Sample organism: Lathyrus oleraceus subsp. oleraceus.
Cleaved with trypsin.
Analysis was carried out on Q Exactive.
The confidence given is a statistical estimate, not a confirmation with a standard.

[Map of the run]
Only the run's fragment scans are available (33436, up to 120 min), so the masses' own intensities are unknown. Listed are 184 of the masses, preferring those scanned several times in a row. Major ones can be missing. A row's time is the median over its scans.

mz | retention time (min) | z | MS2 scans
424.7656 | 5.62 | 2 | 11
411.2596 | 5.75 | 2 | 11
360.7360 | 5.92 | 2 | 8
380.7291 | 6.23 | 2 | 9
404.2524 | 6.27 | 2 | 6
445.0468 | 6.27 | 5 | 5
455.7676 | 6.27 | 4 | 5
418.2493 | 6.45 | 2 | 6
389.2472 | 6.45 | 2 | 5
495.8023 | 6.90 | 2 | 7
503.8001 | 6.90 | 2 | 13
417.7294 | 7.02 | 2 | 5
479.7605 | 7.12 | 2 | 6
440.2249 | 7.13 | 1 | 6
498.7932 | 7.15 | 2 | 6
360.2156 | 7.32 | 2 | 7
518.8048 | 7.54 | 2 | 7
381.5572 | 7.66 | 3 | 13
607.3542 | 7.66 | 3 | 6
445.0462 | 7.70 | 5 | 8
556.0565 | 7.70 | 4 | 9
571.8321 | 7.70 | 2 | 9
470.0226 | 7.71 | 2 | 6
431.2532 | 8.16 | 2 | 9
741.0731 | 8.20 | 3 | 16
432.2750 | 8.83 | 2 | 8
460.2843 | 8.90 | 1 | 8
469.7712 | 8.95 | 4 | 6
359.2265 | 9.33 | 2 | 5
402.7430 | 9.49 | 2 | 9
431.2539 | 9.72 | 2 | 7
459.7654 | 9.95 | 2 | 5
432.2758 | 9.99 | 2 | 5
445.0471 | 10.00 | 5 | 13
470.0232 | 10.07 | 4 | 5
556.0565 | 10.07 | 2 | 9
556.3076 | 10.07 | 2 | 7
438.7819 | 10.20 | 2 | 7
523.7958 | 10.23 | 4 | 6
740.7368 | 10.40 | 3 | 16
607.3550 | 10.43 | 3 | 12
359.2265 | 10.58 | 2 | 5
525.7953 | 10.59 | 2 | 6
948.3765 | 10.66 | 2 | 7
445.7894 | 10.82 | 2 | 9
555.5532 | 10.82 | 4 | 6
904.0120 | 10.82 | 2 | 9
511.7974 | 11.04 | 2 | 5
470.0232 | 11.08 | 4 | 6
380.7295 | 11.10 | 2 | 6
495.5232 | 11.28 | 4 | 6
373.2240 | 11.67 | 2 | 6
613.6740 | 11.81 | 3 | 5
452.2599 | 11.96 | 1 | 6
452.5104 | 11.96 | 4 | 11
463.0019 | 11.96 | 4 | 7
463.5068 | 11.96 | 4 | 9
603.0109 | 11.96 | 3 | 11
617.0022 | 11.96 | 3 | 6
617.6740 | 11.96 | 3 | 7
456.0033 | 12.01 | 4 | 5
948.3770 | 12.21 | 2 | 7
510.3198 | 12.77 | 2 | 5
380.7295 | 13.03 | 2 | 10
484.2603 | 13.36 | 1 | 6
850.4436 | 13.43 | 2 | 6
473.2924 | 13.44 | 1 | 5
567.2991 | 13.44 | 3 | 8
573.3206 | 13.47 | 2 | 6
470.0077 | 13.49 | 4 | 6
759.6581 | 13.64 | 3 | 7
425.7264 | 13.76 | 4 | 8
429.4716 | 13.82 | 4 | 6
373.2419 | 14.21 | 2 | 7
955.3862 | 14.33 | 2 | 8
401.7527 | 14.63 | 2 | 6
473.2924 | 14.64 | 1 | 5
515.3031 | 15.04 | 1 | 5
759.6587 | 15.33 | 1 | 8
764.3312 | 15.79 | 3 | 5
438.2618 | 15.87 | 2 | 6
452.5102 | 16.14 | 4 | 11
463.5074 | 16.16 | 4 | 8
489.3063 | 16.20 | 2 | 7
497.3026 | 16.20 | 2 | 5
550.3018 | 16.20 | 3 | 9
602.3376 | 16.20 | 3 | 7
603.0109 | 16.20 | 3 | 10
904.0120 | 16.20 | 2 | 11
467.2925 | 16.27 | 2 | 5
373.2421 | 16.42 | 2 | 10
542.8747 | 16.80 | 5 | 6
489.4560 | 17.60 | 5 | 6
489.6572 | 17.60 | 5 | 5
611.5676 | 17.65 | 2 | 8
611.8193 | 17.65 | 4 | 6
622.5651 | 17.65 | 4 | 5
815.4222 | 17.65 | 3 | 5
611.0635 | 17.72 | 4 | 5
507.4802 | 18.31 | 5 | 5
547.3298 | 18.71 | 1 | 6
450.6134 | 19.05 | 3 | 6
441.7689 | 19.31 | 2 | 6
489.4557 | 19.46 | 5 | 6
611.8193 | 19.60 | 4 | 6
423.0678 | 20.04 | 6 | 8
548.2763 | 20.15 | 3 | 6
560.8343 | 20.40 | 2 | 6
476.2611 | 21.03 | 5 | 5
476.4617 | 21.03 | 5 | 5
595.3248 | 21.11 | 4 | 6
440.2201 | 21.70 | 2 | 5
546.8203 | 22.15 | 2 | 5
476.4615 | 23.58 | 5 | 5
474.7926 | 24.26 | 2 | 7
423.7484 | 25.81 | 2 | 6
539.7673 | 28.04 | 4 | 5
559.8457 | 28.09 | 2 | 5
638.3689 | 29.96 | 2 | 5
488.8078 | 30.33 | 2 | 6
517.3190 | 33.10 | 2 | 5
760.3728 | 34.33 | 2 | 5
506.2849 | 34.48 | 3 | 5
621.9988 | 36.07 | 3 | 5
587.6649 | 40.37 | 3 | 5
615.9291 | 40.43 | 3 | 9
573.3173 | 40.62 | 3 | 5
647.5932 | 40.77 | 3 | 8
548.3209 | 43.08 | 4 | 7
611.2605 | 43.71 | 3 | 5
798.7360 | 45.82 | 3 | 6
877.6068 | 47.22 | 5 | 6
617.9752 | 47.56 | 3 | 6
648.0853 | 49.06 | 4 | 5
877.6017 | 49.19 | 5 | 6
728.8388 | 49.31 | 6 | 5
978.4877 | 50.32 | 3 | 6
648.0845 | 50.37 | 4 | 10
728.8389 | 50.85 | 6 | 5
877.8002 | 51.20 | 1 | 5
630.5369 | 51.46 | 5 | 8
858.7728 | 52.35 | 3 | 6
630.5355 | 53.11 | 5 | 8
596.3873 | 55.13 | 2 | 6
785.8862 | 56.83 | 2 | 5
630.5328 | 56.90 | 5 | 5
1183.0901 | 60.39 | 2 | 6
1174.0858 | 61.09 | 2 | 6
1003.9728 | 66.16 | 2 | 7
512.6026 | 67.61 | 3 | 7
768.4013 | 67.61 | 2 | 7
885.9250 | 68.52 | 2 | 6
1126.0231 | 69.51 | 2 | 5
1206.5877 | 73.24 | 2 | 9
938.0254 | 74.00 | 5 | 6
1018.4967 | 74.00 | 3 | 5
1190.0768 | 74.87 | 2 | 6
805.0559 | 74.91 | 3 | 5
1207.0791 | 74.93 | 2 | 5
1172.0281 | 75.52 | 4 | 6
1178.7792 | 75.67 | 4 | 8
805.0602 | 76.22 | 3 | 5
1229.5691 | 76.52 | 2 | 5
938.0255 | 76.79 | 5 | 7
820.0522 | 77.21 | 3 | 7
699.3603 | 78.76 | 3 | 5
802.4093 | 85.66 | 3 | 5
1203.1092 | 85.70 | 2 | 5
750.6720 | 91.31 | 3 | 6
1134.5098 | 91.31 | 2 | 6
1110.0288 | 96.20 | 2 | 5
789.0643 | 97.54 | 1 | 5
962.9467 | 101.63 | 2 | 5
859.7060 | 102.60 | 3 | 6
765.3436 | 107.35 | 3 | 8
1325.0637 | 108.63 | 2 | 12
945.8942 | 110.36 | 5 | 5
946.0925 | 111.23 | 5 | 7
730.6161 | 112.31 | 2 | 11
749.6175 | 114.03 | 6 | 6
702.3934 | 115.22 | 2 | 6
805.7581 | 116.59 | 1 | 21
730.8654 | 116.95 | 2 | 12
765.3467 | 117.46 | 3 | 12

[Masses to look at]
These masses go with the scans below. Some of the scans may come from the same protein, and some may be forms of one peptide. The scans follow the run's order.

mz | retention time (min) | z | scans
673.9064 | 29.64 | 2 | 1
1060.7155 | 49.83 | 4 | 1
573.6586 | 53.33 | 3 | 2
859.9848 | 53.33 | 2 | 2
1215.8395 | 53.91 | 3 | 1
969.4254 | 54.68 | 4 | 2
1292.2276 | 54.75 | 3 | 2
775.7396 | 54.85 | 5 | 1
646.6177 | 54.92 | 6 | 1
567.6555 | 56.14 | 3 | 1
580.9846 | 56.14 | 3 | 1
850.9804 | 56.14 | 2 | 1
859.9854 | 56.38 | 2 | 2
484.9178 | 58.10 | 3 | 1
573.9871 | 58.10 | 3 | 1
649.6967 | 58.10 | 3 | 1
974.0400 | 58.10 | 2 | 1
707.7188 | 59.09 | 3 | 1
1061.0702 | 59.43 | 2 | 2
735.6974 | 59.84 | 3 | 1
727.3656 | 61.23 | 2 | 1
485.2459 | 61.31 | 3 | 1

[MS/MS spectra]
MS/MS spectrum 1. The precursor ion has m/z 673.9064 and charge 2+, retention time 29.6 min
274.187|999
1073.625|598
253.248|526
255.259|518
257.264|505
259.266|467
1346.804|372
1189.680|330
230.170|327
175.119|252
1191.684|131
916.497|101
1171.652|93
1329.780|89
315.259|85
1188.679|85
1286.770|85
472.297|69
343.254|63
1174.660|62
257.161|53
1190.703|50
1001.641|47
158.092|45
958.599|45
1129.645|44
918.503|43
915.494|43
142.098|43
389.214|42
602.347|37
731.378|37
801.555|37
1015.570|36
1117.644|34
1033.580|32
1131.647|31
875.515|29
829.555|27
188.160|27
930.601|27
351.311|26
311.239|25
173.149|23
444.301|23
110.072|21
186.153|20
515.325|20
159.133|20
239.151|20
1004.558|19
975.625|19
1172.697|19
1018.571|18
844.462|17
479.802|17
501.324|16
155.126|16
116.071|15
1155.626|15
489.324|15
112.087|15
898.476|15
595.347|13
Interpreted peaks:
y(1) +R	175.119
y(2) +V	274.187
y(3) +D	389.214
y(5) +K[TMT6plex]E	875.515
y(6) +E	1004.558
b(1) +[TMT6plex]-I	343.254
b(2) +E	472.297
b(3) +K[TMT6plex]	829.555
b(4) +E	958.599
b(4)++	479.802
b(5) +D	1073.625
b(6) +V	1172.697
y(1)-NH3	158.092
y(2)-NH3	257.161
a(1)	315.259
a(2)	444.301
a(3)	801.555
a(4)	930.601
p	1346.804
int. EK[TMT6plex]ED	731.378
imm R-NH3	112.087
tag ion	230.170
Plausible peptides:
1. [TMT6plex]-IEK[TMT6plex]EDVR, 99%
Source protein: p54 protein (p54, O49927)

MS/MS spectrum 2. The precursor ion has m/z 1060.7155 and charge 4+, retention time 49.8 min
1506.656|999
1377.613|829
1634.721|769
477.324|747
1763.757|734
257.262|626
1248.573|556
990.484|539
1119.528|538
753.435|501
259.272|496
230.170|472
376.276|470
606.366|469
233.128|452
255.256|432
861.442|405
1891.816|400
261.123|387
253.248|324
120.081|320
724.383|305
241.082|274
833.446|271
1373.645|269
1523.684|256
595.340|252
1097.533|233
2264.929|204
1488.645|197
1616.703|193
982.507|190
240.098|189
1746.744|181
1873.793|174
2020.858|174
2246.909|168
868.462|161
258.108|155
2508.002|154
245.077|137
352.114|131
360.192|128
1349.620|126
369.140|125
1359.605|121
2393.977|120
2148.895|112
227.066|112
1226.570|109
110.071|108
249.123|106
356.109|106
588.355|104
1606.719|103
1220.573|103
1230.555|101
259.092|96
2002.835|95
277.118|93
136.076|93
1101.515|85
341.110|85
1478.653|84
Interpreted peaks:
y(1) +K[TMT6plex]	376.276
y(2) +T	477.324
y(3) +E	606.366
y(4) +F	753.435
y(5) +D	868.462
y(6) +N	982.507
y(7) +D	1097.533
y(8) +E	1226.570
y(9) +F	1373.645
b(2) +[TMT6plex]-HK[Succinyl]	595.340
b(3) +E	724.383
b(4) +H	861.442
b(5) +E	990.484
b(6) +E	1119.528
b(7) +E	1248.573
b(8) +E	1377.613
b(9) +E	1506.656
b(10) +Q	1634.721
b(11) +E	1763.757
b(12) +Q	1891.816
b(13) +E	2020.858
b(15) +ED	2264.929
b(16) +E	2393.977
b(17) +N	2508.002
y(3)-H2O	588.355
b(6)-H2O	1101.515
b(7)-H2O	1230.555
b(8)-H2O	1359.605
b(9)-H2O	1488.645
b(10)-H2O	1616.703
b(11)-NH3	1746.744
b(12)-H2O	1873.793
b(13)-H2O	2002.835
b(15)-H2O	2246.909
a(4)	833.446
a(7)	1220.573
a(8)	1349.620
a(9)	1478.653
a(10)	1606.719
int. ED-H2O	227.066
int. PY-CO	233.128
int. EQ-H2O	240.098
int. EE-H2O	241.082
int. ED	245.077
int. FE-CO	249.123
int. EQ	258.108
int. EE	259.092
int. PY	261.123
int. FE	277.118
int. PYV	360.192
imm H	110.071
imm F	120.081
imm Y	136.076
tag ion	230.170
Plausible peptides:
1. [TMT6plex]-HK[Succinyl]EHEEEEEQEQEEDENPYVFEDNDFETK[TMT6plex], 90%
Source protein: p54 protein (p54, O49927)

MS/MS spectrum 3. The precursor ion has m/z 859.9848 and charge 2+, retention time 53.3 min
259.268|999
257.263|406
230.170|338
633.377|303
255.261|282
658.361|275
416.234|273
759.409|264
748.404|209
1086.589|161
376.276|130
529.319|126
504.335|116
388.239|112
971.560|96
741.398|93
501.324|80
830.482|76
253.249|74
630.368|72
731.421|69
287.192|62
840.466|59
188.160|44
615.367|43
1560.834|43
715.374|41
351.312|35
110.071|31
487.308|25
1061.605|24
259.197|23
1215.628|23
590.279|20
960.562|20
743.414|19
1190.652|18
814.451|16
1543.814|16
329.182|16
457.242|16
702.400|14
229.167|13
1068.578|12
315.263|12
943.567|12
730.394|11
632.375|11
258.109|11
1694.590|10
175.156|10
Interpreted peaks:
y(1) +K[TMT6plex]	376.276
y(2) +Q	504.335
y(3) +E	633.377
y(4) +D	748.404
y(6) +VL	960.562
y(7) +T	1061.605
y(8) +E	1190.652
b(1) +[TMT6plex]-G	287.192
b(2) +E	416.234
b(3) +L	529.319
b(4) +E	658.361
b(5) +T	759.409
b(7) +VL	971.560
b(8) +D	1086.589
b(9) +E	1215.628
y(2)-NH3	487.308
y(3)-H2O	615.367
y(4)-H2O	730.394
b(5)-H2O	741.398
b(6)-H2O	840.466
b(8)-H2O	1068.578
a(1)	259.197
a(2)	388.239
a(3)	501.324
a(4)	630.368
a(7)	943.567
int. EQ	258.109
tag ion	230.170
Plausible peptides:
1. [TMT6plex]-GELETVLDEQK[TMT6plex], 99%
Source protein: p54 protein (p54, O49927)

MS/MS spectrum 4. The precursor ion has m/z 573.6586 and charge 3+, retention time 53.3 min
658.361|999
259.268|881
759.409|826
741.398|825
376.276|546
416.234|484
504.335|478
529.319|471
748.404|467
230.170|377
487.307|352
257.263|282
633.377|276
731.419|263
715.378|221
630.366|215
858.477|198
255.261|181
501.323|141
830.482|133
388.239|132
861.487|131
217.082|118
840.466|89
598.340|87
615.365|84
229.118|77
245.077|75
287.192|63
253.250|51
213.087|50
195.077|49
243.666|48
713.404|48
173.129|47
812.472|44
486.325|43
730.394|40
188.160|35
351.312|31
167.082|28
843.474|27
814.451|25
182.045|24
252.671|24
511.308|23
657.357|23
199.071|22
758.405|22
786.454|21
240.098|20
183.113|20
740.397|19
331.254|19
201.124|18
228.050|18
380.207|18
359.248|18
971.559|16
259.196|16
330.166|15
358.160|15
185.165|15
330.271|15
Same neutral mass as scan 3, in a different charge state and at about the same time. Shared peaks include scan 3's b(3), b(4), b(5), b(7), y(1), y(2), y(3) and y(4).
Interpreted peaks:
y(1) +K[TMT6plex]	376.276
y(2) +Q	504.335
y(2)++	252.671
y(3) +E	633.377
y(4) +D	748.404
y(5) +L	861.487
b(1) +[TMT6plex]-G	287.192
b(2) +E	416.234
b(3) +L	529.319
b(4) +E	658.361
b(5) +T	759.409
b(6) +V	858.477
b(7) +L	971.559
y(1)-NH3	359.248
y(2)-H2O	486.325
y(2)-NH3	487.307
y(3)-H2O	615.365
y(4)-H2O	730.394
y(5)-H2O	843.474
b(3)-H2O	511.308
b(5)-H2O	741.398
b(6)-H2O	840.466
a(1)	259.196
a(2)	388.239
a(3)	501.323
a(4)	630.366
a(6)	830.482
int. TV-CO	173.129
int. TV-H2O	183.113
int. TV	201.124
int. DE-CO	217.082
int. LD	229.118
int. DE	245.077
int. ETV	330.166
int. LDE	358.160
tag ion	230.170
Plausible peptides:
1. [TMT6plex]-GELETVLDEQK[TMT6plex], 99%
Source protein: p54 protein (p54, O49927)

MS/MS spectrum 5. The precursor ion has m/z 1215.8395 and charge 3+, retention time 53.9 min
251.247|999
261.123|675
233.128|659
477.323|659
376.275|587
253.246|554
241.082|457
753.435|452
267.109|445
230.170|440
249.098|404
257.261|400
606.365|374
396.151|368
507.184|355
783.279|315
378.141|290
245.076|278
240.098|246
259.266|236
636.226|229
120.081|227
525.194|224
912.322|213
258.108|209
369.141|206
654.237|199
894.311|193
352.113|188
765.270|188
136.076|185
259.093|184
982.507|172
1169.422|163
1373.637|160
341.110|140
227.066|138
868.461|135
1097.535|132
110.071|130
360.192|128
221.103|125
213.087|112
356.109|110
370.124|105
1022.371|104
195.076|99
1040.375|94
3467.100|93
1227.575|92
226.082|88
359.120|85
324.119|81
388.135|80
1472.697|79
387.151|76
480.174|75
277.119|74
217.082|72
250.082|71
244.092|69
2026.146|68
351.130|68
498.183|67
Against scan 2, this peptide measures about 594.34 Da lighter. Recurring here: scan 2's y(1), y(2), y(3), y(4), y(5), y(6), y(7) and y(9). Shifted by that mass: scan 2's b(4) to 267.109 (b(2) here), b(5) to 396.151 (b(3) here), b(6) to 525.194 (b(4) here), b(7) to 654.237 (b(5) here), b(8) to 783.279 (b(6) here).
Interpreted peaks:
y(1) +K[TMT6plex]	376.275
y(2) +T	477.323
y(3) +E	606.365
y(4) +F	753.435
y(5) +D	868.461
y(6) +N	982.507
y(7) +D	1097.535
y(9) +FE	1373.637
b(2) +EH	267.109
b(3) +E	396.151
b(4) +E	525.194
b(5) +E	654.237
b(6) +E	783.279
b(7) +E	912.322
b(8) +Q	1040.375
b(9) +E	1169.422
b(2)-H2O	249.098
b(3)-H2O	378.141
b(4)-H2O	507.184
b(5)-H2O	636.226
b(6)-H2O	765.270
b(7)-H2O	894.311
b(8)-H2O	1022.371
int. ED-CO	217.082
int. EN-H2O	226.082
int. ED-H2O	227.066
int. PY-CO	233.128
int. EQ-H2O	240.098
int. EE-H2O	241.082
int. EN	244.092
int. ED	245.076
int. EQ	258.108
int. EE	259.093
int. PY	261.123
int. FE	277.119
int. DEN-H2O	341.110
int. DEN	359.120
int. PYV	360.192
int. EEQ-H2O	369.141
int. EEE-H2O	370.124
int. EEQ	387.151
int. EEE	388.135
imm H	110.071
imm F	120.081
imm Y	136.076
tag ion	230.170
Plausible peptides:
1. EHEEEEEQEQEEDENPYVFEDNDFETK[TMT6plex], 99%
Source protein: p54 protein (p54, O49927)

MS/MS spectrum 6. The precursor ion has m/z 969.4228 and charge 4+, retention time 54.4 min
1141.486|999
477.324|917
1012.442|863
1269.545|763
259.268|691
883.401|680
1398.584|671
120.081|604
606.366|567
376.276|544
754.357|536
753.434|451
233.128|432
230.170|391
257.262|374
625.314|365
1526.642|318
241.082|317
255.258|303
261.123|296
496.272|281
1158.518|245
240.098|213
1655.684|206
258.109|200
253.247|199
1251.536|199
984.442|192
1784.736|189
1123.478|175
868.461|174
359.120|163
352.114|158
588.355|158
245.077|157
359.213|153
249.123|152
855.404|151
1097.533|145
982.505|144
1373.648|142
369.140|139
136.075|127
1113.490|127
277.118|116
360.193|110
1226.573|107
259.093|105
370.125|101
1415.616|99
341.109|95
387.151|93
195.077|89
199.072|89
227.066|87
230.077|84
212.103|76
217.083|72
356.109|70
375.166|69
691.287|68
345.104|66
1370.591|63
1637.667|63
Relative to scan 5, the neutral mass is about 229.17 Da heavier. Recurring here: that scan's y(1), y(2), y(3), y(4), y(5), y(6), y(7) and y(9). Moved by the same mass: that scan's b(2) to 496.272, b(3) to 625.314, b(4) to 754.357, b(5) to 883.401, b(6) to 1012.442.
Interpreted peaks:
y(1) +K[TMT6plex]	376.276
y(2) +T	477.324
y(3) +E	606.366
y(4) +F	753.434
y(5) +D	868.461
y(6) +N	982.505
y(7) +D	1097.533
y(8) +E	1226.573
y(9) +F	1373.648
b(1) +[TMT6plex]-E	359.213
b(2) +H	496.272
b(3) +E	625.314
b(4) +E	754.357
b(5) +E	883.401
b(6) +E	1012.442
b(7) +E	1141.486
b(8) +Q	1269.545
b(9) +E	1398.584
b(10) +Q	1526.642
b(11) +E	1655.684
b(12) +E	1784.736
y(3)-H2O	588.355
b(7)-H2O	1123.478
b(9)-NH3++	691.287
b(11)-H2O	1637.667
a(5)	855.404
a(6)	984.442
a(7)	1113.490
a(9)	1370.591
int. NP	212.103
int. ED-CO	217.083
int. ED-H2O	227.066
int. DN	230.077
int. PY-CO	233.128
int. EQ-H2O	240.098
int. EE-H2O	241.082
int. ED	245.077
int. FE-CO	249.123
int. EQ	258.109
int. EE	259.093
int. PY	261.123
int. FE	277.118
int. DEN-H2O	341.109
int. DND	345.104
int. DEN	359.120
int. PYV	360.193
int. EEQ-H2O	369.140
int. NPY	375.166
int. EEQ	387.151
imm F	120.081
imm Y	136.075
tag ion	230.170
Plausible peptides:
1. [TMT6plex]-EHEEEEEQEQEEDENPYVFEDNDFETK[TMT6plex], 99%
Source protein: p54 protein (p54, O49927)

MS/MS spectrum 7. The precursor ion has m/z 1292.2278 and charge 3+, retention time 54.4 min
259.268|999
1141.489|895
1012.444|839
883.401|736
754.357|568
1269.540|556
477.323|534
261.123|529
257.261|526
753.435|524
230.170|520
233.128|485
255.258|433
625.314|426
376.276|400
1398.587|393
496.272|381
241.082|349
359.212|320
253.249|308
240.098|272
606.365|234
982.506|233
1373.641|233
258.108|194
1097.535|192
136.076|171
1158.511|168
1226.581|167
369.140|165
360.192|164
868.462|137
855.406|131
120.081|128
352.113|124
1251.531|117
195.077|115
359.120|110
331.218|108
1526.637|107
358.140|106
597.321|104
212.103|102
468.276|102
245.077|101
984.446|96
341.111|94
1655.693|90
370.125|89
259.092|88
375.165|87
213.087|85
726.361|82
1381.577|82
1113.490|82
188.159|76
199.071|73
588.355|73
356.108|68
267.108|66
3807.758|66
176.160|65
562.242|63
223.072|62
Same neutral mass as scan 6, in a different charge state and at about the same time. Recurring here: scan 6's y(2), y(3), y(4), y(5), y(6), y(7), y(8) and y(9).
Interpreted peaks:
y(1) +K[TMT6plex]	376.276
y(2) +T	477.323
y(3) +E	606.365
y(4) +F	753.435
y(5) +D	868.462
y(6) +N	982.506
y(7) +D	1097.535
y(8) +E	1226.581
y(9) +F	1373.641
b(1) +[TMT6plex]-E	359.212
b(2) +H	496.272
b(3) +E	625.314
b(4) +E	754.357
b(5) +E	883.401
b(6) +E	1012.444
b(7) +E	1141.489
b(8) +Q	1269.540
b(9) +E	1398.587
b(10) +Q	1526.637
b(11) +E	1655.693
y(3)-H2O	588.355
b(7)-H2O++	562.242
a(1)	331.218
a(2)	468.276
a(3)	597.321
a(4)	726.361
a(5)	855.406
a(6)	984.446
a(7)	1113.490
int. NP	212.103
int. PY-CO	233.128
int. EQ-H2O	240.098
int. EE-H2O	241.082
int. ED	245.077
int. EQ	258.108
int. EE	259.092
int. PY	261.123
int. HE	267.108
int. DEN-H2O	341.111
int. DEN	359.120
int. PYV	360.192
int. NPY	375.165
imm F	120.081
imm Y	136.076
tag ion	230.170
Plausible peptides:
1. [TMT6plex]-EHEEEEEQEQEEDENPYVFEDNDFETK[TMT6plex], 99%
Source protein: p54 protein (p54, O49927)

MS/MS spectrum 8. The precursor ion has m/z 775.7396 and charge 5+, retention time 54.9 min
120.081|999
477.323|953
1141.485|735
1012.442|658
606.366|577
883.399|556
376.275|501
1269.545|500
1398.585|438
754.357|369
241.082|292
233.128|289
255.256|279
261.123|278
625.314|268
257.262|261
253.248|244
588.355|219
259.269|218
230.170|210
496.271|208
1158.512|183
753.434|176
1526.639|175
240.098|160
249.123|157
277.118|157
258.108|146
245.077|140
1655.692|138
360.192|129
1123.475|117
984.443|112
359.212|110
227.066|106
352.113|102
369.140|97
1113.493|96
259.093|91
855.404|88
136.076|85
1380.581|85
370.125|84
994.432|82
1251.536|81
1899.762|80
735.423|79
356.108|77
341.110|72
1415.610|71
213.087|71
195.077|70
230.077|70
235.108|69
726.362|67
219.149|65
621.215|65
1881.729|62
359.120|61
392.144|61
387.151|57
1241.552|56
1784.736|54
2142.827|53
Same neutral mass as scan 7, in a different charge state and at about the same time. Shared peaks include scan 7's b(8), b(9), b(10), b(11), y(1), y(2), y(3) and y(4).
Interpreted peaks:
y(1) +K[TMT6plex]	376.275
y(2) +T	477.323
y(3) +E	606.366
y(4) +F	753.434
b(1) +[TMT6plex]-E	359.212
b(2) +H	496.271
b(3) +E	625.314
b(4) +E	754.357
b(5) +E	883.399
b(6) +E	1012.442
b(7) +E	1141.485
b(8) +Q	1269.545
b(9) +E	1398.585
b(10) +Q	1526.639
b(11) +E	1655.692
b(12) +E	1784.736
b(13) +D	1899.762
b(15) +EN	2142.827
y(3)-H2O	588.355
y(4)-H2O	735.423
b(6)-H2O	994.432
b(7)-H2O	1123.475
b(9)-H2O	1380.581
b(13)-H2O	1881.729
a(4)	726.362
a(5)	855.404
a(6)	984.443
a(7)	1113.493
a(8)	1241.552
int. ED-H2O	227.066
int. DN	230.077
int. PY-CO	233.128
int. EQ-H2O	240.098
int. EE-H2O	241.082
int. ED	245.077
int. FE-CO	249.123
int. EQ	258.108
int. EE	259.093
int. PY	261.123
int. FE	277.118
int. DEN-H2O	341.110
int. DEN	359.120
int. PYV	360.192
int. EEQ-H2O	369.140
int. EEQ	387.151
int. FED	392.144
imm F	120.081
imm Y	136.076
tag ion	230.170
Plausible peptides:
1. [TMT6plex]-EHEEEEEQEQEEDENPYVFEDNDFETK[TMT6plex], 99%
Source protein: p54 protein (p54, O49927)

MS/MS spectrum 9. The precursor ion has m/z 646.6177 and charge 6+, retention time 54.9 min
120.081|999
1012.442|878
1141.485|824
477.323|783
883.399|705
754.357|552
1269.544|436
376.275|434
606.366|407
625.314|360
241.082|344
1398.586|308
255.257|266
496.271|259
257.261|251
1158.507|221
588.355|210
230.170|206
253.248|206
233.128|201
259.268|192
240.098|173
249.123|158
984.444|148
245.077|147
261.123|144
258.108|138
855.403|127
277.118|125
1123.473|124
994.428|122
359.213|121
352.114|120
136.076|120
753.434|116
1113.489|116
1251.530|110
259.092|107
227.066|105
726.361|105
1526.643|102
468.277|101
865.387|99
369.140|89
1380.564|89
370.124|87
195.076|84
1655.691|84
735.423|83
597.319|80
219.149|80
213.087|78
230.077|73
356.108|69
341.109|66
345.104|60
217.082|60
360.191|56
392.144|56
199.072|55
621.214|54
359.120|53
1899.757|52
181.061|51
Same neutral mass as scan 6, in a different charge state and at about the same time. Shared peaks include that scan's b(8), b(9), b(10), b(11), y(1), y(2), y(3) and y(4).
Interpreted peaks:
y(1) +K[TMT6plex]	376.275
y(2) +T	477.323
y(3) +E	606.366
y(4) +F	753.434
b(1) +[TMT6plex]-E	359.213
b(2) +H	496.271
b(3) +E	625.314
b(4) +E	754.357
b(5) +E	883.399
b(6) +E	1012.442
b(7) +E	1141.485
b(8) +Q	1269.544
b(9) +E	1398.586
b(10) +Q	1526.643
b(11) +E	1655.691
b(13) +ED	1899.757
y(3)-H2O	588.355
y(4)-H2O	735.423
b(5)-H2O	865.387
b(6)-H2O	994.428
b(7)-H2O	1123.473
b(9)-H2O	1380.564
a(2)	468.277
a(3)	597.319
a(4)	726.361
a(5)	855.403
a(6)	984.444
a(7)	1113.489
int. ED-CO	217.082
int. ED-H2O	227.066
int. DN	230.077
int. PY-CO	233.128
int. EQ-H2O	240.098
int. EE-H2O	241.082
int. ED	245.077
int. FE-CO	249.123
int. EQ	258.108
int. EE	259.092
int. PY	261.123
int. FE	277.118
int. DEN-H2O	341.109
int. DND	345.104
int. DEN	359.120
int. PYV	360.191
int. FED	392.144
imm F	120.081
imm Y	136.076
tag ion	230.170
Plausible peptides:
1. [TMT6plex]-EHEEEEEQEQEEDENPYVFEDNDFETK[TMT6plex], 99%
Source protein: p54 protein (p54, O49927)

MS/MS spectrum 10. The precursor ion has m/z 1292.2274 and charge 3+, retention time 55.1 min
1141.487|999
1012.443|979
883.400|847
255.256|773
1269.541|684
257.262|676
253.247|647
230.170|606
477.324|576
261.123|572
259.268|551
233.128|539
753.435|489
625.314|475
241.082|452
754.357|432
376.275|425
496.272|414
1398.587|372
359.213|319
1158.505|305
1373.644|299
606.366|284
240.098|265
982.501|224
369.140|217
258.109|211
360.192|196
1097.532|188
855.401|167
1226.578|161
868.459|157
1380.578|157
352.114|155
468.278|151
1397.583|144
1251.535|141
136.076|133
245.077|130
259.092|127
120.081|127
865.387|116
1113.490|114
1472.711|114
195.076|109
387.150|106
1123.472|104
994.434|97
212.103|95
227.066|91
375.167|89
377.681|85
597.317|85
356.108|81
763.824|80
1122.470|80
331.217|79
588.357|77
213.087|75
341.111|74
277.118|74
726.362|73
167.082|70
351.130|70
The same precursor as scan 7. Recurring here: that scan's y(2), y(3), y(4), y(5), y(6), y(7), y(8) and y(9).
Interpreted peaks:
y(1) +K[TMT6plex]	376.275
y(2) +T	477.324
y(3) +E	606.366
y(4) +F	753.435
y(5) +D	868.459
y(6) +N	982.501
y(7) +D	1097.532
y(8) +E	1226.578
y(9) +F	1373.644
y(10) +V	1472.711
b(1) +[TMT6plex]-E	359.213
b(2) +H	496.272
b(3) +E	625.314
b(4) +E	754.357
b(4)++	377.681
b(5) +E	883.400
b(6) +E	1012.443
b(7) +E	1141.487
b(8) +Q	1269.541
b(9) +E	1398.587
b(10)++ +Q	763.824
y(3)-H2O	588.357
b(5)-H2O	865.387
b(6)-H2O	994.434
b(7)-H2O	1123.472
b(9)-H2O	1380.578
a(1)	331.217
a(2)	468.278
a(3)	597.317
a(4)	726.362
a(5)	855.401
a(7)	1113.490
int. NP	212.103
int. ED-H2O	227.066
int. PY-CO	233.128
int. EQ-H2O	240.098
int. EE-H2O	241.082
int. ED	245.077
int. EQ	258.109
int. EE	259.092
int. PY	261.123
int. FE	277.118
int. PYV	360.192
int. EEQ-H2O	369.140
int. NPY	375.167
int. EEQ	387.150
imm F	120.081
imm Y	136.076
tag ion	230.170
Plausible peptides:
1. [TMT6plex]-EHEEEEEQEQEEDENPYVFEDNDFETK[TMT6plex], 99%
Source protein: p54 protein (p54, O49927)

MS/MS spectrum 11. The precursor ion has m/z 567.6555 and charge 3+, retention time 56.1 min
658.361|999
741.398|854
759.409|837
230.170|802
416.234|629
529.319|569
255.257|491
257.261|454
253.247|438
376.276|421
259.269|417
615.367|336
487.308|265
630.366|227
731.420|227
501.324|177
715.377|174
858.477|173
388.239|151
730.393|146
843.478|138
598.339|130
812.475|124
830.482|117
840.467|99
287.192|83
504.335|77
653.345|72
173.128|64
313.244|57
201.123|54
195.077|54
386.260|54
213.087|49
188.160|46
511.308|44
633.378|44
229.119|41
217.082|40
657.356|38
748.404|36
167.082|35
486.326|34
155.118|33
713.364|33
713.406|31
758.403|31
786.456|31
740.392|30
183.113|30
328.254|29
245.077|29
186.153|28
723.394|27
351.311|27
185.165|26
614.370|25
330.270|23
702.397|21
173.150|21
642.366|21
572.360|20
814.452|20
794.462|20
Interpreted peaks: none made
Plausible peptides: no peptide assigned

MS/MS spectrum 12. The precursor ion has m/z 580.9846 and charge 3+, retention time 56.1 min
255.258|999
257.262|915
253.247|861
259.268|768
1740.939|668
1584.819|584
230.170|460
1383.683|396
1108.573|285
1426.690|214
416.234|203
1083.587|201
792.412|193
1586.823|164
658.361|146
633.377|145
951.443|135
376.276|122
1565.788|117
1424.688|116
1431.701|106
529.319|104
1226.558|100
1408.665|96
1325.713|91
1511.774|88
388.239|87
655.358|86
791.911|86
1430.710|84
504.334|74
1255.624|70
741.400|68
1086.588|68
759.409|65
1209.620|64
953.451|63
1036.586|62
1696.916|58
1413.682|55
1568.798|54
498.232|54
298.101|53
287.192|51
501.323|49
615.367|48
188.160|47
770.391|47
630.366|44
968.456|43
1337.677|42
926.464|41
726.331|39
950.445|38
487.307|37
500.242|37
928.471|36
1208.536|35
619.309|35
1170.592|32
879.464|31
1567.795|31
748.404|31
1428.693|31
Against scan 3, this peptide measures about 21.98 Da heavier. The peaks in common include that scan's b(1), b(2), b(3), b(4), b(5), y(1), y(2) and y(3). Moved by the same mass: scan 3's b(8) to 1108.573, y(4) to 770.391, y(7) to 1083.587.
Interpreted peaks:
y(1) +K[TMT6plex]	376.276
y(2) +Q	504.334
y(3) +E	633.377
y(4) +D[Cation:Na]	770.391
y(7) +TVL	1083.587
y(9) +LE	1325.713
b(1) +[TMT6plex]-G	287.192
b(2) +E	416.234
b(3) +L	529.319
b(4) +E	658.361
b(5) +T	759.409
b(8) +VLD[Cation:Na]	1108.573
y(2)-NH3	487.307
y(3)-H2O	615.367
b(5)-H2O	741.400
a(2)	388.239
a(3)	501.323
a(4)	630.366
p	1740.939
tag ion	230.170
Plausible peptides:
1. [TMT6plex]-GELETVLDEQK[TMT6plex] + a sodium ion in place of a proton (+21.982 Da) (site open), 90%
Source protein: p54 protein (p54, O49927)

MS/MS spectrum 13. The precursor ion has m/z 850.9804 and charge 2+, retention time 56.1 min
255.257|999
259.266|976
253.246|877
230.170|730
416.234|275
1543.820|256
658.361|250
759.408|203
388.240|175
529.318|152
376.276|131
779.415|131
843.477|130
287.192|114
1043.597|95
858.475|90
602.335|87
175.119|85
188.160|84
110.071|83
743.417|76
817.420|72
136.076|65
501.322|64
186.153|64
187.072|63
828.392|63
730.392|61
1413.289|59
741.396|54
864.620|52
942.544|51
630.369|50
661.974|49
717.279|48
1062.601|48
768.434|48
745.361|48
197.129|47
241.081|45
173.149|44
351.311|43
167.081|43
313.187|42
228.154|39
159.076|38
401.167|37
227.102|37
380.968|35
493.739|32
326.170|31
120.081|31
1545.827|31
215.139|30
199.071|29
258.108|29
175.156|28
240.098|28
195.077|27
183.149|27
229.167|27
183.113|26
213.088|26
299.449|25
Compared with scan 4, this peptide measures about 18.01 Da lighter. Recurring here: scan 4's b(1), b(2), b(3), b(4), b(5), b(6) and y(1). Shifted by that mass: scan 4's y(4) to 730.392, y(5) to 843.477.
Interpreted peaks:
y(1) +K[TMT6plex]	376.276
y(4) +D[Dehydrated]EQ	730.392
y(5) +L	843.477
y(6) +V	942.544
y(7) +T	1043.597
b(1) +[TMT6plex]-G	287.192
b(2) +E	416.234
b(3) +L	529.318
b(4) +E	658.361
b(5) +T	759.408
b(6) +V	858.475
b(5)-H2O	741.396
a(2)	388.240
a(3)	501.322
a(4)	630.369
tag ion	230.170
Plausible peptides:
1. [TMT6plex]-GELETVLD[Dehydrated]EQK[TMT6plex], 65%
2. [TMT6plex]-GELETVLDE[Dehydrated]QK[TMT6plex], 20%
Same sequence; the site is what is uncertain.
Source protein: p54 protein (p54, O49927)

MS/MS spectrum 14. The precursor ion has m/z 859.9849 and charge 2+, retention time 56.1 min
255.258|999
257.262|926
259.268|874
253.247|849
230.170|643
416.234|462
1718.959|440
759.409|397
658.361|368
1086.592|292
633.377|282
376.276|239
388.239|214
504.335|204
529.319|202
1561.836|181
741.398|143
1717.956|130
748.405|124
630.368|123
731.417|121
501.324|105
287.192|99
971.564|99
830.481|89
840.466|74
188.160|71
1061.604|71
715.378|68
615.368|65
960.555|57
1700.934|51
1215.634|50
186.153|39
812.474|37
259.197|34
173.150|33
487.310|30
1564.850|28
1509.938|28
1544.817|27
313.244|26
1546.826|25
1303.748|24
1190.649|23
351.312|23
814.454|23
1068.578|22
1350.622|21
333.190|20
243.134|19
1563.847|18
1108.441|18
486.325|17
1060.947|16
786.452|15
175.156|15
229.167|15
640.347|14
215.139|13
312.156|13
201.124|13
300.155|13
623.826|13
Same precursor as scan 3, but 3 min later. The peaks in common include that scan's b(9), y(1), y(2), y(3), y(4), y(6), y(7) and y(8).
Interpreted peaks:
y(1) +K[TMT6plex]	376.276
y(2) +Q	504.335
y(3) +E	633.377
y(4) +D	748.405
y(6) +VL	960.555
y(7) +T	1061.604
y(8) +E	1190.649
b(1) +[TMT6plex]-G	287.192
b(2) +E	416.234
b(3) +L	529.319
b(4) +E	658.361
b(5) +T	759.409
b(7) +VL	971.564
b(8) +D	1086.592
b(9) +E	1215.634
y(2)-H2O	486.325
y(2)-NH3	487.310
y(3)-H2O	615.368
b(4)-H2O	640.347
b(5)-H2O	741.398
b(6)-H2O	840.466
b(8)-H2O	1068.578
a(1)	259.197
a(2)	388.239
a(3)	501.324
a(4)	630.368
a(5)	731.417
p	1718.959
tag ion	230.170
Plausible peptides:
1. [TMT6plex]-GELETVLDEQK[TMT6plex], 99%
Source protein: p54 protein (p54, O49927)

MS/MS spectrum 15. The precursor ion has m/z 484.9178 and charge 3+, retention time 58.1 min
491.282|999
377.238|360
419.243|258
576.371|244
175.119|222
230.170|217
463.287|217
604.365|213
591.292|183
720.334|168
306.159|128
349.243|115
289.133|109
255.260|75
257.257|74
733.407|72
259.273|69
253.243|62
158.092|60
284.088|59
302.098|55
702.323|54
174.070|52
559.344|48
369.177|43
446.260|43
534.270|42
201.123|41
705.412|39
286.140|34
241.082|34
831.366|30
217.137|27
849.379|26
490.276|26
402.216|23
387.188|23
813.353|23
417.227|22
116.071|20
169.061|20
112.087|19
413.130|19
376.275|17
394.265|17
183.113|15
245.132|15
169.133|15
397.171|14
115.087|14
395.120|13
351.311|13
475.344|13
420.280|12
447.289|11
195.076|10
Interpreted peaks:
y(1) +R	175.119
y(2) +M	306.159
y(3) +I	419.243
y(4) +D	534.270
y(5) +G	591.292
y(6) +E	720.334
y(7) +E	849.379
b(1) +[TMT6plex]-F	377.238
b(2) +N	491.282
b(3) +L	604.365
b(4) +E	733.407
y(1)-NH3	158.092
y(2)-NH3	289.133
y(3)-NH3	402.216
y(6)-H2O	702.323
y(7)-H2O	831.366
a(1)	349.243
a(2)	463.287
a(3)	576.371
a(4)	705.412
int. IM-CO	217.137
int. IM	245.132
int. EGD-H2O	284.088
int. GDI	286.140
int. EGD	302.098
imm R-NH3	112.087
tag ion	230.170
Plausible peptides:
1. [TMT6plex]-FNLEEGDIMR, 99%
Source protein: p54 protein (p54, O49927)

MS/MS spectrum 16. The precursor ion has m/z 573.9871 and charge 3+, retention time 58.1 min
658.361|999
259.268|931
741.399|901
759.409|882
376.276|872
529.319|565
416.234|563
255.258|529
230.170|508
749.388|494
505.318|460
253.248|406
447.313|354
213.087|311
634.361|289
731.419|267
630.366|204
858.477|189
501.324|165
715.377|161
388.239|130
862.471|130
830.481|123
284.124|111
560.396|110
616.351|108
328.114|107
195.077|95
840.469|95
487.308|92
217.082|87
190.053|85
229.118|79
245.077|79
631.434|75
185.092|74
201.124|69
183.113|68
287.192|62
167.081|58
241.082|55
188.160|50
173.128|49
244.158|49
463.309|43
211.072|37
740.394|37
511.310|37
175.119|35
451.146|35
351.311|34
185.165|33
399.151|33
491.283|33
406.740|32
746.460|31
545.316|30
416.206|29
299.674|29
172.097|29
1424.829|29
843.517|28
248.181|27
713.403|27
Relative to scan 14, the neutral mass is about 0.98 Da heavier. The peaks in common include that scan's b(1), b(2), b(3), b(4), b(5) and y(1). Moved by the same mass: that scan's y(2) to 505.318, y(3) to 634.361, y(4) to 749.388.
Interpreted peaks:
y(1) +K[TMT6plex]	376.276
y(2) +Q[Deamidated]	505.318
y(3) +E	634.361
y(4) +D	749.388
y(5) +L	862.471
b(1) +[TMT6plex]-G	287.192
b(2) +E	416.234
b(3) +L	529.319
b(4) +E	658.361
b(5) +T	759.409
b(6) +V	858.477
y(2)-H2O	487.308
y(3)-H2O	616.351
b(3)-H2O	511.310
b(5)-H2O	741.399
b(6)-H2O	840.469
a(2)	388.239
a(3)	501.324
a(4)	630.366
a(5)	731.419
a(6)	830.481
int. TV-CO	173.128
int. TV-H2O	183.113
int. TV	201.124
int. DE-CO	217.082
int. LD	229.118
int. DE	245.077
tag ion	230.170
Plausible peptides:
1. [TMT6plex]-GELETVLDEQ[Deamidated]K[TMT6plex], 99%
Source protein: p54 protein (p54, O49927)

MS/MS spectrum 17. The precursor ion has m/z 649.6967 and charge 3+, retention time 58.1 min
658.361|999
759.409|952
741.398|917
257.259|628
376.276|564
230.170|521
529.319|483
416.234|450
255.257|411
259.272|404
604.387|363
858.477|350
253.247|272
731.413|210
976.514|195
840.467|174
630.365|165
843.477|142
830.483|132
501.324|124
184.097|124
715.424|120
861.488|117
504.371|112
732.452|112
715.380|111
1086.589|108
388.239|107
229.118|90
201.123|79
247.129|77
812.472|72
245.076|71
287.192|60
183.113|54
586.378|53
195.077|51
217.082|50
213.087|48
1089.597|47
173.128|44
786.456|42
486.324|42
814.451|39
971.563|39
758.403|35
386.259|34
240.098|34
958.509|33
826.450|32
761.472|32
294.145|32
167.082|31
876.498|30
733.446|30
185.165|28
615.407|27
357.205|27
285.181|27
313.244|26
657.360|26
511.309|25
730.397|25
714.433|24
Against scan 14, this peptide measures about 228.11 Da heavier. The peaks in common include scan 14's b(1), b(2), b(3), b(4), b(5), b(7), b(8) and y(1). Shifted by that mass: that scan's y(2) to 732.452 (y(3) here), y(3) to 861.488 (y(4) here), y(4) to 976.514 (y(5) here).
Interpreted peaks:
y(1) +K[TMT6plex]	376.276
y(2) +K[Succinyl]	604.387
y(3) +Q	732.452
y(4) +E	861.488
y(5) +D	976.514
y(6) +L	1089.597
b(1) +[TMT6plex]-G	287.192
b(2) +E	416.234
b(3) +L	529.319
b(4) +E	658.361
b(5) +T	759.409
b(6) +V	858.477
b(7) +L	971.563
b(8) +D	1086.589
y(2)-H2O	586.378
y(3)-H2O	714.433
y(3)-NH3	715.424
y(4)-H2O	843.477
y(5)-H2O	958.509
b(3)-H2O	511.309
b(5)-H2O	741.398
b(6)-H2O	840.467
a(2)	388.239
a(3)	501.324
a(4)	630.365
a(5)	731.413
a(6)	830.483
int. TV-CO	173.128
int. TV-H2O	183.113
int. TV	201.123
int. DE-CO	217.082
int. LD	229.118
int. DE	245.076
tag ion	230.170
Plausible peptides:
1. [TMT6plex]-GELETVLDEQK[Succinyl]K[TMT6plex], 90%
Source protein: p54 protein (p54, O49927)

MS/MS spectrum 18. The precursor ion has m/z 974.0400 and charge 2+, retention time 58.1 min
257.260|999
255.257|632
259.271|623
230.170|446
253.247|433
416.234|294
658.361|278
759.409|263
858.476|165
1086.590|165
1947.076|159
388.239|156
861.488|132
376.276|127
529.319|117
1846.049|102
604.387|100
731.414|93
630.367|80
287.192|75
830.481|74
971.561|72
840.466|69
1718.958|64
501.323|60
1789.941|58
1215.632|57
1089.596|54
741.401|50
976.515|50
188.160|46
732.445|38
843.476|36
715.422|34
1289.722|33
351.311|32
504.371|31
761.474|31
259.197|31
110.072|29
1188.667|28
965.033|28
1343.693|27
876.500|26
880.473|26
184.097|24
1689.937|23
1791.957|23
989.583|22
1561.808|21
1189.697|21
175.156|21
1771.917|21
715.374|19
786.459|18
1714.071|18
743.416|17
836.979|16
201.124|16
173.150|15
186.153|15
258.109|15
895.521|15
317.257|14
Same neutral mass as scan 17, at another charge and at about the same time. The peaks in common include scan 17's b(7), b(8), y(1), y(2), y(3), y(4), y(5) and y(6).
Interpreted peaks:
y(1) +K[TMT6plex]	376.276
y(2) +K[Succinyl]	604.387
y(3) +Q	732.445
y(4) +E	861.488
y(5) +D	976.515
y(6) +L	1089.596
y(7) +V	1188.667
y(8) +T	1289.722
b(1) +[TMT6plex]-G	287.192
b(2) +E	416.234
b(3) +L	529.319
b(4) +E	658.361
b(5) +T	759.409
b(6) +V	858.476
b(7) +L	971.561
b(8) +D	1086.590
b(9) +E	1215.632
b(10) +Q	1343.693
y(3)-NH3	715.422
y(4)-H2O	843.476
b(5)-H2O	741.401
b(6)-H2O	840.466
a(1)	259.197
a(2)	388.239
a(3)	501.323
a(4)	630.367
a(5)	731.414
a(6)	830.481
p-H2O++	965.033
p	1947.076
tag ion	230.170
Plausible peptides:
1. [TMT6plex]-GELETVLDEQK[Succinyl]K[TMT6plex], 90%
Source protein: p54 protein (p54, O49927)

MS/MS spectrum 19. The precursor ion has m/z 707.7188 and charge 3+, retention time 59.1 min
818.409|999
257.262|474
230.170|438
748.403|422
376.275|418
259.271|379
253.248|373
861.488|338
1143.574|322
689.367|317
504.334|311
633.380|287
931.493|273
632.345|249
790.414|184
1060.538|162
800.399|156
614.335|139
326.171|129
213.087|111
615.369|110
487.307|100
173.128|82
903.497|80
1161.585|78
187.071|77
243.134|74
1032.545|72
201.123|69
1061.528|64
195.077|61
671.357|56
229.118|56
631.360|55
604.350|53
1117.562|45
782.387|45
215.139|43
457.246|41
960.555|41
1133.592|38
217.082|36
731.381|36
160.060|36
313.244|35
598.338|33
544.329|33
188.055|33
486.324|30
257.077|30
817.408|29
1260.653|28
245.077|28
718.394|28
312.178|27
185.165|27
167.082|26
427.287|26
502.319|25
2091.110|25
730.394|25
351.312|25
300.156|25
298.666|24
Relative to scan 14, this peptide measures about 402.18 Da heavier. The peaks in common include scan 14's y(1), y(2), y(3), y(4) and y(6). Moved by the same mass: scan 14's b(1) to 689.367 (b(4) here), b(2) to 818.409 (b(5) here), b(3) to 931.493 (b(6) here), b(4) to 1060.538 (b(7) here), b(5) to 1161.585 (b(8) here).
Interpreted peaks:
y(1) +K[TMT6plex]	376.275
y(2) +Q	504.334
y(3) +E	633.380
y(4) +D	748.403
y(5) +L	861.488
y(6) +V	960.555
b(3) +[TMT6plex]-SSK[Succinyl]	632.345
b(4) +G	689.367
b(5) +E	818.409
b(6) +L	931.493
b(7) +E	1060.538
b(8) +T	1161.585
b(9) +V	1260.653
y(2)-H2O	486.324
y(2)-NH3	487.307
y(3)-H2O	615.369
y(4)-H2O	730.394
y(4)-NH3	731.381
b(3)-H2O	614.335
b(4)-H2O	671.357
b(5)-H2O	800.399
b(6)-H2O++	457.246
b(8)-H2O	1143.574
a(3)	604.350
a(5)	790.414
a(6)	903.497
a(7)	1032.545
a(8)	1133.592
int. TV-CO	173.128
int. GE	187.071
int. TV	201.123
int. EL-CO	215.139
int. DE-CO	217.082
int. LD	229.118
int. EL	243.134
int. DE	245.077
int. GEL	300.156
tag ion	230.170
Plausible peptides:
1. [TMT6plex]-SSK[Succinyl]GELETVLDEQK[TMT6plex], 90%
Source protein: p54 protein (p54, O49927)

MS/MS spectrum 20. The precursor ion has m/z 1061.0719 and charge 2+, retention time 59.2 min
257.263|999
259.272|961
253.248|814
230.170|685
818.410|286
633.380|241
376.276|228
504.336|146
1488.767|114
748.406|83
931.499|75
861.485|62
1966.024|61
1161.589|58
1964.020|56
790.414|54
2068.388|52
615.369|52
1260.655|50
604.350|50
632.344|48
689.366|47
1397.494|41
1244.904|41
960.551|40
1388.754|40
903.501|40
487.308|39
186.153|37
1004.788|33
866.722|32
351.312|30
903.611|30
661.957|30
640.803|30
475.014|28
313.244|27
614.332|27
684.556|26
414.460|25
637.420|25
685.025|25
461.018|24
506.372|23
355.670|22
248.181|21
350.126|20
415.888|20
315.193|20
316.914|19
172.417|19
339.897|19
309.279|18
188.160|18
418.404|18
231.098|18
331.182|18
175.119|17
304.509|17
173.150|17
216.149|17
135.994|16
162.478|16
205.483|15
The same neutral mass as scan 19, at another charge and at about the same time. Recurring here: scan 19's b(8), b(9), y(1), y(2), y(3), y(4), y(5) and y(6).
Interpreted peaks:
y(1) +K[TMT6plex]	376.276
y(2) +Q	504.336
y(3) +E	633.380
y(4) +D	748.406
y(5) +L	861.485
y(6) +V	960.551
b(3) +[TMT6plex]-SSK[Succinyl]	632.344
b(4) +G	689.366
b(5) +E	818.410
b(6) +L	931.499
b(8) +ET	1161.589
b(9) +V	1260.655
b(11) +LD	1488.767
y(2)-NH3	487.308
y(3)-H2O	615.369
b(3)-H2O	614.332
a(3)	604.350
a(5)	790.414
a(6)	903.501
tag ion	230.170
Plausible peptides:
1. [TMT6plex]-SSK[Succinyl]GELETVLDEQK[TMT6plex], 90%
Source protein: p54 protein (p54, O49927)

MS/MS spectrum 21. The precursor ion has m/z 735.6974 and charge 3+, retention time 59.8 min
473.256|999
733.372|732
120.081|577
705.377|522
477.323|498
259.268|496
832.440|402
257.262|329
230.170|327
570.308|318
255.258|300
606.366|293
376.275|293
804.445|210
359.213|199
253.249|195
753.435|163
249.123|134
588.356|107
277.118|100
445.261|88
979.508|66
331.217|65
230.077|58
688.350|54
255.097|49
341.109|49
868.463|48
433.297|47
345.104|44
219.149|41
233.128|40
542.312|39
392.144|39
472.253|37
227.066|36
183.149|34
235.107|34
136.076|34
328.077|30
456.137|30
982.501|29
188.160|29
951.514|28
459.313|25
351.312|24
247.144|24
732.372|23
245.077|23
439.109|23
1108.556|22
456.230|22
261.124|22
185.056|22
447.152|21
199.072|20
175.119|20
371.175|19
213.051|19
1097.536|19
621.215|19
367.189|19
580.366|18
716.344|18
Compared with scan 5, the neutral mass is about 1440.43 Da lighter. Shared peaks include scan 5's y(1), y(2), y(3), y(4), y(5), y(6) and y(7).
Interpreted peaks:
y(1) +K[TMT6plex]	376.275
y(2) +T	477.323
y(3) +E	606.366
y(4) +F	753.435
y(5) +D	868.463
y(6) +N	982.501
y(7) +D	1097.536
b(1) +[TMT6plex]-E	359.213
b(2) +N	473.256
b(3) +P	570.308
b(4) +Y	733.372
b(5) +V	832.440
b(6) +F	979.508
b(7) +E	1108.556
y(2)-H2O	459.313
y(3)-H2O	588.356
b(2)-NH3	456.230
b(4)-NH3	716.344
a(1)	331.217
a(2)	445.261
a(3)	542.312
a(4)	705.377
a(5)	804.445
a(6)	951.514
int. VF-CO	219.149
int. ED-H2O	227.066
int. DN	230.077
int. PY-CO	233.128
int. ED	245.077
int. VF	247.144
int. FE-CO	249.123
int. PY	261.124
int. FE	277.118
int. DND	345.104
int. FED	392.144
imm F	120.081
imm Y	136.076
tag ion	230.170
Plausible peptides:
1. [TMT6plex]-ENPYVFEDNDFETK[TMT6plex], 99%
Source protein: p54 protein (p54, O49927)

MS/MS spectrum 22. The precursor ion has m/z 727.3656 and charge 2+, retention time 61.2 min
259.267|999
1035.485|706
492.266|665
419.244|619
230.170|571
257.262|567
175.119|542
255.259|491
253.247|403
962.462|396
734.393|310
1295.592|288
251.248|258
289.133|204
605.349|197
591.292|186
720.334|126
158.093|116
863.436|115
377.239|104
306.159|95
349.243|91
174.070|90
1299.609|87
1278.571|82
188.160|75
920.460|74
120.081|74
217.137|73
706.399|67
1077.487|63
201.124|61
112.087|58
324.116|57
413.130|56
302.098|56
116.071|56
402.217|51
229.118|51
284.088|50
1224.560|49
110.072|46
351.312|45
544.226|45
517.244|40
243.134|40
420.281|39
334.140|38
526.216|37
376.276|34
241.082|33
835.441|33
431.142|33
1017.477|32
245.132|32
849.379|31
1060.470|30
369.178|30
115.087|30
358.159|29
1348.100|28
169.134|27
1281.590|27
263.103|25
Compared with scan 15, this peptide measures about 0.99 Da heavier. Shared peaks include that scan's b(1), y(1), y(2), y(3), y(5), y(6) and y(7). Shifted by that mass: that scan's b(2) to 492.266, b(3) to 605.349, b(4) to 734.393.
Interpreted peaks:
y(1) +R	175.119
y(2) +M	306.159
y(3) +I	419.244
y(5) +GD	591.292
y(6) +E	720.334
y(7) +E	849.379
y(8) +L	962.462
y(9) +N[Deamidated]	1077.487
b(1) +[TMT6plex]-F	377.239
b(2) +N[Deamidated]	492.266
b(3) +L	605.349
b(4) +E	734.393
b(5) +E	863.436
b(6) +G	920.460
b(7) +D	1035.485
y(1)-NH3	158.093
y(2)-NH3	289.133
y(3)-NH3	402.217
y(4)-NH3	517.244
y(9)-NH3	1060.470
b(7)-H2O	1017.477
a(1)	349.243
a(4)	706.399
a(5)	835.441
int. N[Deamidated]L-CO	201.124
int. IM-CO	217.137
int. N[Deamidated]L	229.118
int. LE	243.134
int. IM	245.132
int. EGD-H2O	284.088
int. EGD	302.098
int. N[Deamidated]LE	358.159
int. EEGD	431.142
imm R-NH3	112.087
imm F	120.081
tag ion	230.170
Plausible peptides:
1. [TMT6plex]-FN[Deamidated]LEEGDIMR, 99%
Source protein: p54 protein (p54, O49927)

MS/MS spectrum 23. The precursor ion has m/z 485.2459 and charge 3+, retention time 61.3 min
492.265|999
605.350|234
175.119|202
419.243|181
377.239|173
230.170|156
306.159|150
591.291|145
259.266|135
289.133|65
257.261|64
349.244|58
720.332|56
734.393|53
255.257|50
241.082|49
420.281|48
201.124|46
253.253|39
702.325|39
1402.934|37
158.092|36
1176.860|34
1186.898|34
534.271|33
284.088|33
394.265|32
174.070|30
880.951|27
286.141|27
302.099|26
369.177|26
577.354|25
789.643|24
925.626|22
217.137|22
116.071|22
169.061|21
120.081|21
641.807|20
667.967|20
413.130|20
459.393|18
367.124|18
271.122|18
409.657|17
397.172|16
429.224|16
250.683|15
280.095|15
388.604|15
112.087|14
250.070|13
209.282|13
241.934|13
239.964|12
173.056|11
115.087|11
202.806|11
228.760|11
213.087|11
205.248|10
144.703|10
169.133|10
The same neutral mass as scan 22, in a different charge state and at about the same time. Shared peaks include scan 22's b(2), b(3), b(4), y(1), y(2), y(3), y(5) and y(6).
Interpreted peaks:
y(1) +R	175.119
y(2) +M	306.159
y(3) +I	419.243
y(4) +D	534.271
y(5) +G	591.291
y(6) +E	720.332
b(1) +[TMT6plex]-F	377.239
b(2) +N[Deamidated]	492.265
b(3) +L	605.350
b(4) +E	734.393
y(1)-NH3	158.092
y(2)-NH3	289.133
y(6)-H2O	702.325
a(1)	349.244
a(3)	577.354
int. GD	173.056
int. EGD-H2O	284.088
int. GDI	286.141
int. EGD	302.099
imm R-NH3	112.087
imm F	120.081
tag ion	230.170
Plausible peptides:
1. [TMT6plex]-FN[Deamidated]LEEGDIMR, 99%
Source protein: p54 protein (p54, O49927)

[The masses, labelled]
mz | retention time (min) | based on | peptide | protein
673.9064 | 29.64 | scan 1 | [TMT6plex]-IEK[TMT6plex]EDVR | p54
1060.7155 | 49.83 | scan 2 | [TMT6plex]-HK[Succinyl]EHEEEEEQEQEEDENPYVFEDNDFETK[TMT6plex] | p54
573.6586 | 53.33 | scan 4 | [TMT6plex]-GELETVLDEQK[TMT6plex] | p54
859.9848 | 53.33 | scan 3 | [TMT6plex]-GELETVLDEQK[TMT6plex] | p54
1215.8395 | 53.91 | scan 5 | EHEEEEEQEQEEDENPYVFEDNDFETK[TMT6plex] | p54
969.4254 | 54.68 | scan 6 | [TMT6plex]-EHEEEEEQEQEEDENPYVFEDNDFETK[TMT6plex] | p54
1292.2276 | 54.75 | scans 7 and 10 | [TMT6plex]-EHEEEEEQEQEEDENPYVFEDNDFETK[TMT6plex] | p54
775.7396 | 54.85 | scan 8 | [TMT6plex]-EHEEEEEQEQEEDENPYVFEDNDFETK[TMT6plex] | p54
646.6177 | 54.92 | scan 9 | [TMT6plex]-EHEEEEEQEQEEDENPYVFEDNDFETK[TMT6plex] | p54
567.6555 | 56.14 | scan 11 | unlabelled | -
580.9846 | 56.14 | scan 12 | [TMT6plex]-GELETVLDEQK[TMT6plex], carrying a sodium ion in place of a proton (+21.982 Da) at an undetermined site | p54
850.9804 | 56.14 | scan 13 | [TMT6plex]-GELETVLD[Dehydrated]EQK[TMT6plex] (site uncertain) | p54
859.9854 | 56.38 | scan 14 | [TMT6plex]-GELETVLDEQK[TMT6plex] | p54
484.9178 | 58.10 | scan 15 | [TMT6plex]-FNLEEGDIMR | p54
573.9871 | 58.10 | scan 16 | [TMT6plex]-GELETVLDEQ[Deamidated]K[TMT6plex] | p54
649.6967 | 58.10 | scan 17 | [TMT6plex]-GELETVLDEQK[Succinyl]K[TMT6plex] | p54
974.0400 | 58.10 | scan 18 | [TMT6plex]-GELETVLDEQK[Succinyl]K[TMT6plex] | p54
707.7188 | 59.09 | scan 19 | [TMT6plex]-SSK[Succinyl]GELETVLDEQK[TMT6plex] | p54
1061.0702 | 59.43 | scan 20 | [TMT6plex]-SSK[Succinyl]GELETVLDEQK[TMT6plex] | p54
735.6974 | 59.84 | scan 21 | [TMT6plex]-ENPYVFEDNDFETK[TMT6plex] | p54
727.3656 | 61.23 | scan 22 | [TMT6plex]-FN[Deamidated]LEEGDIMR | p54
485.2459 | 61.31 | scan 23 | [TMT6plex]-FN[Deamidated]LEEGDIMR | p54

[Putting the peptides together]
- Scans 1, 2, 3, 4, 5, 6, 7, 8, 9, 10, 12, 13, 14, 15, 16, 17, 18, 19, 20, 21, 22 and 23: 8 peptides of p54 protein (p54, O49927). These scans cover residues 73-101, 172-181, 246-260 and 266-272 of its 483 residues.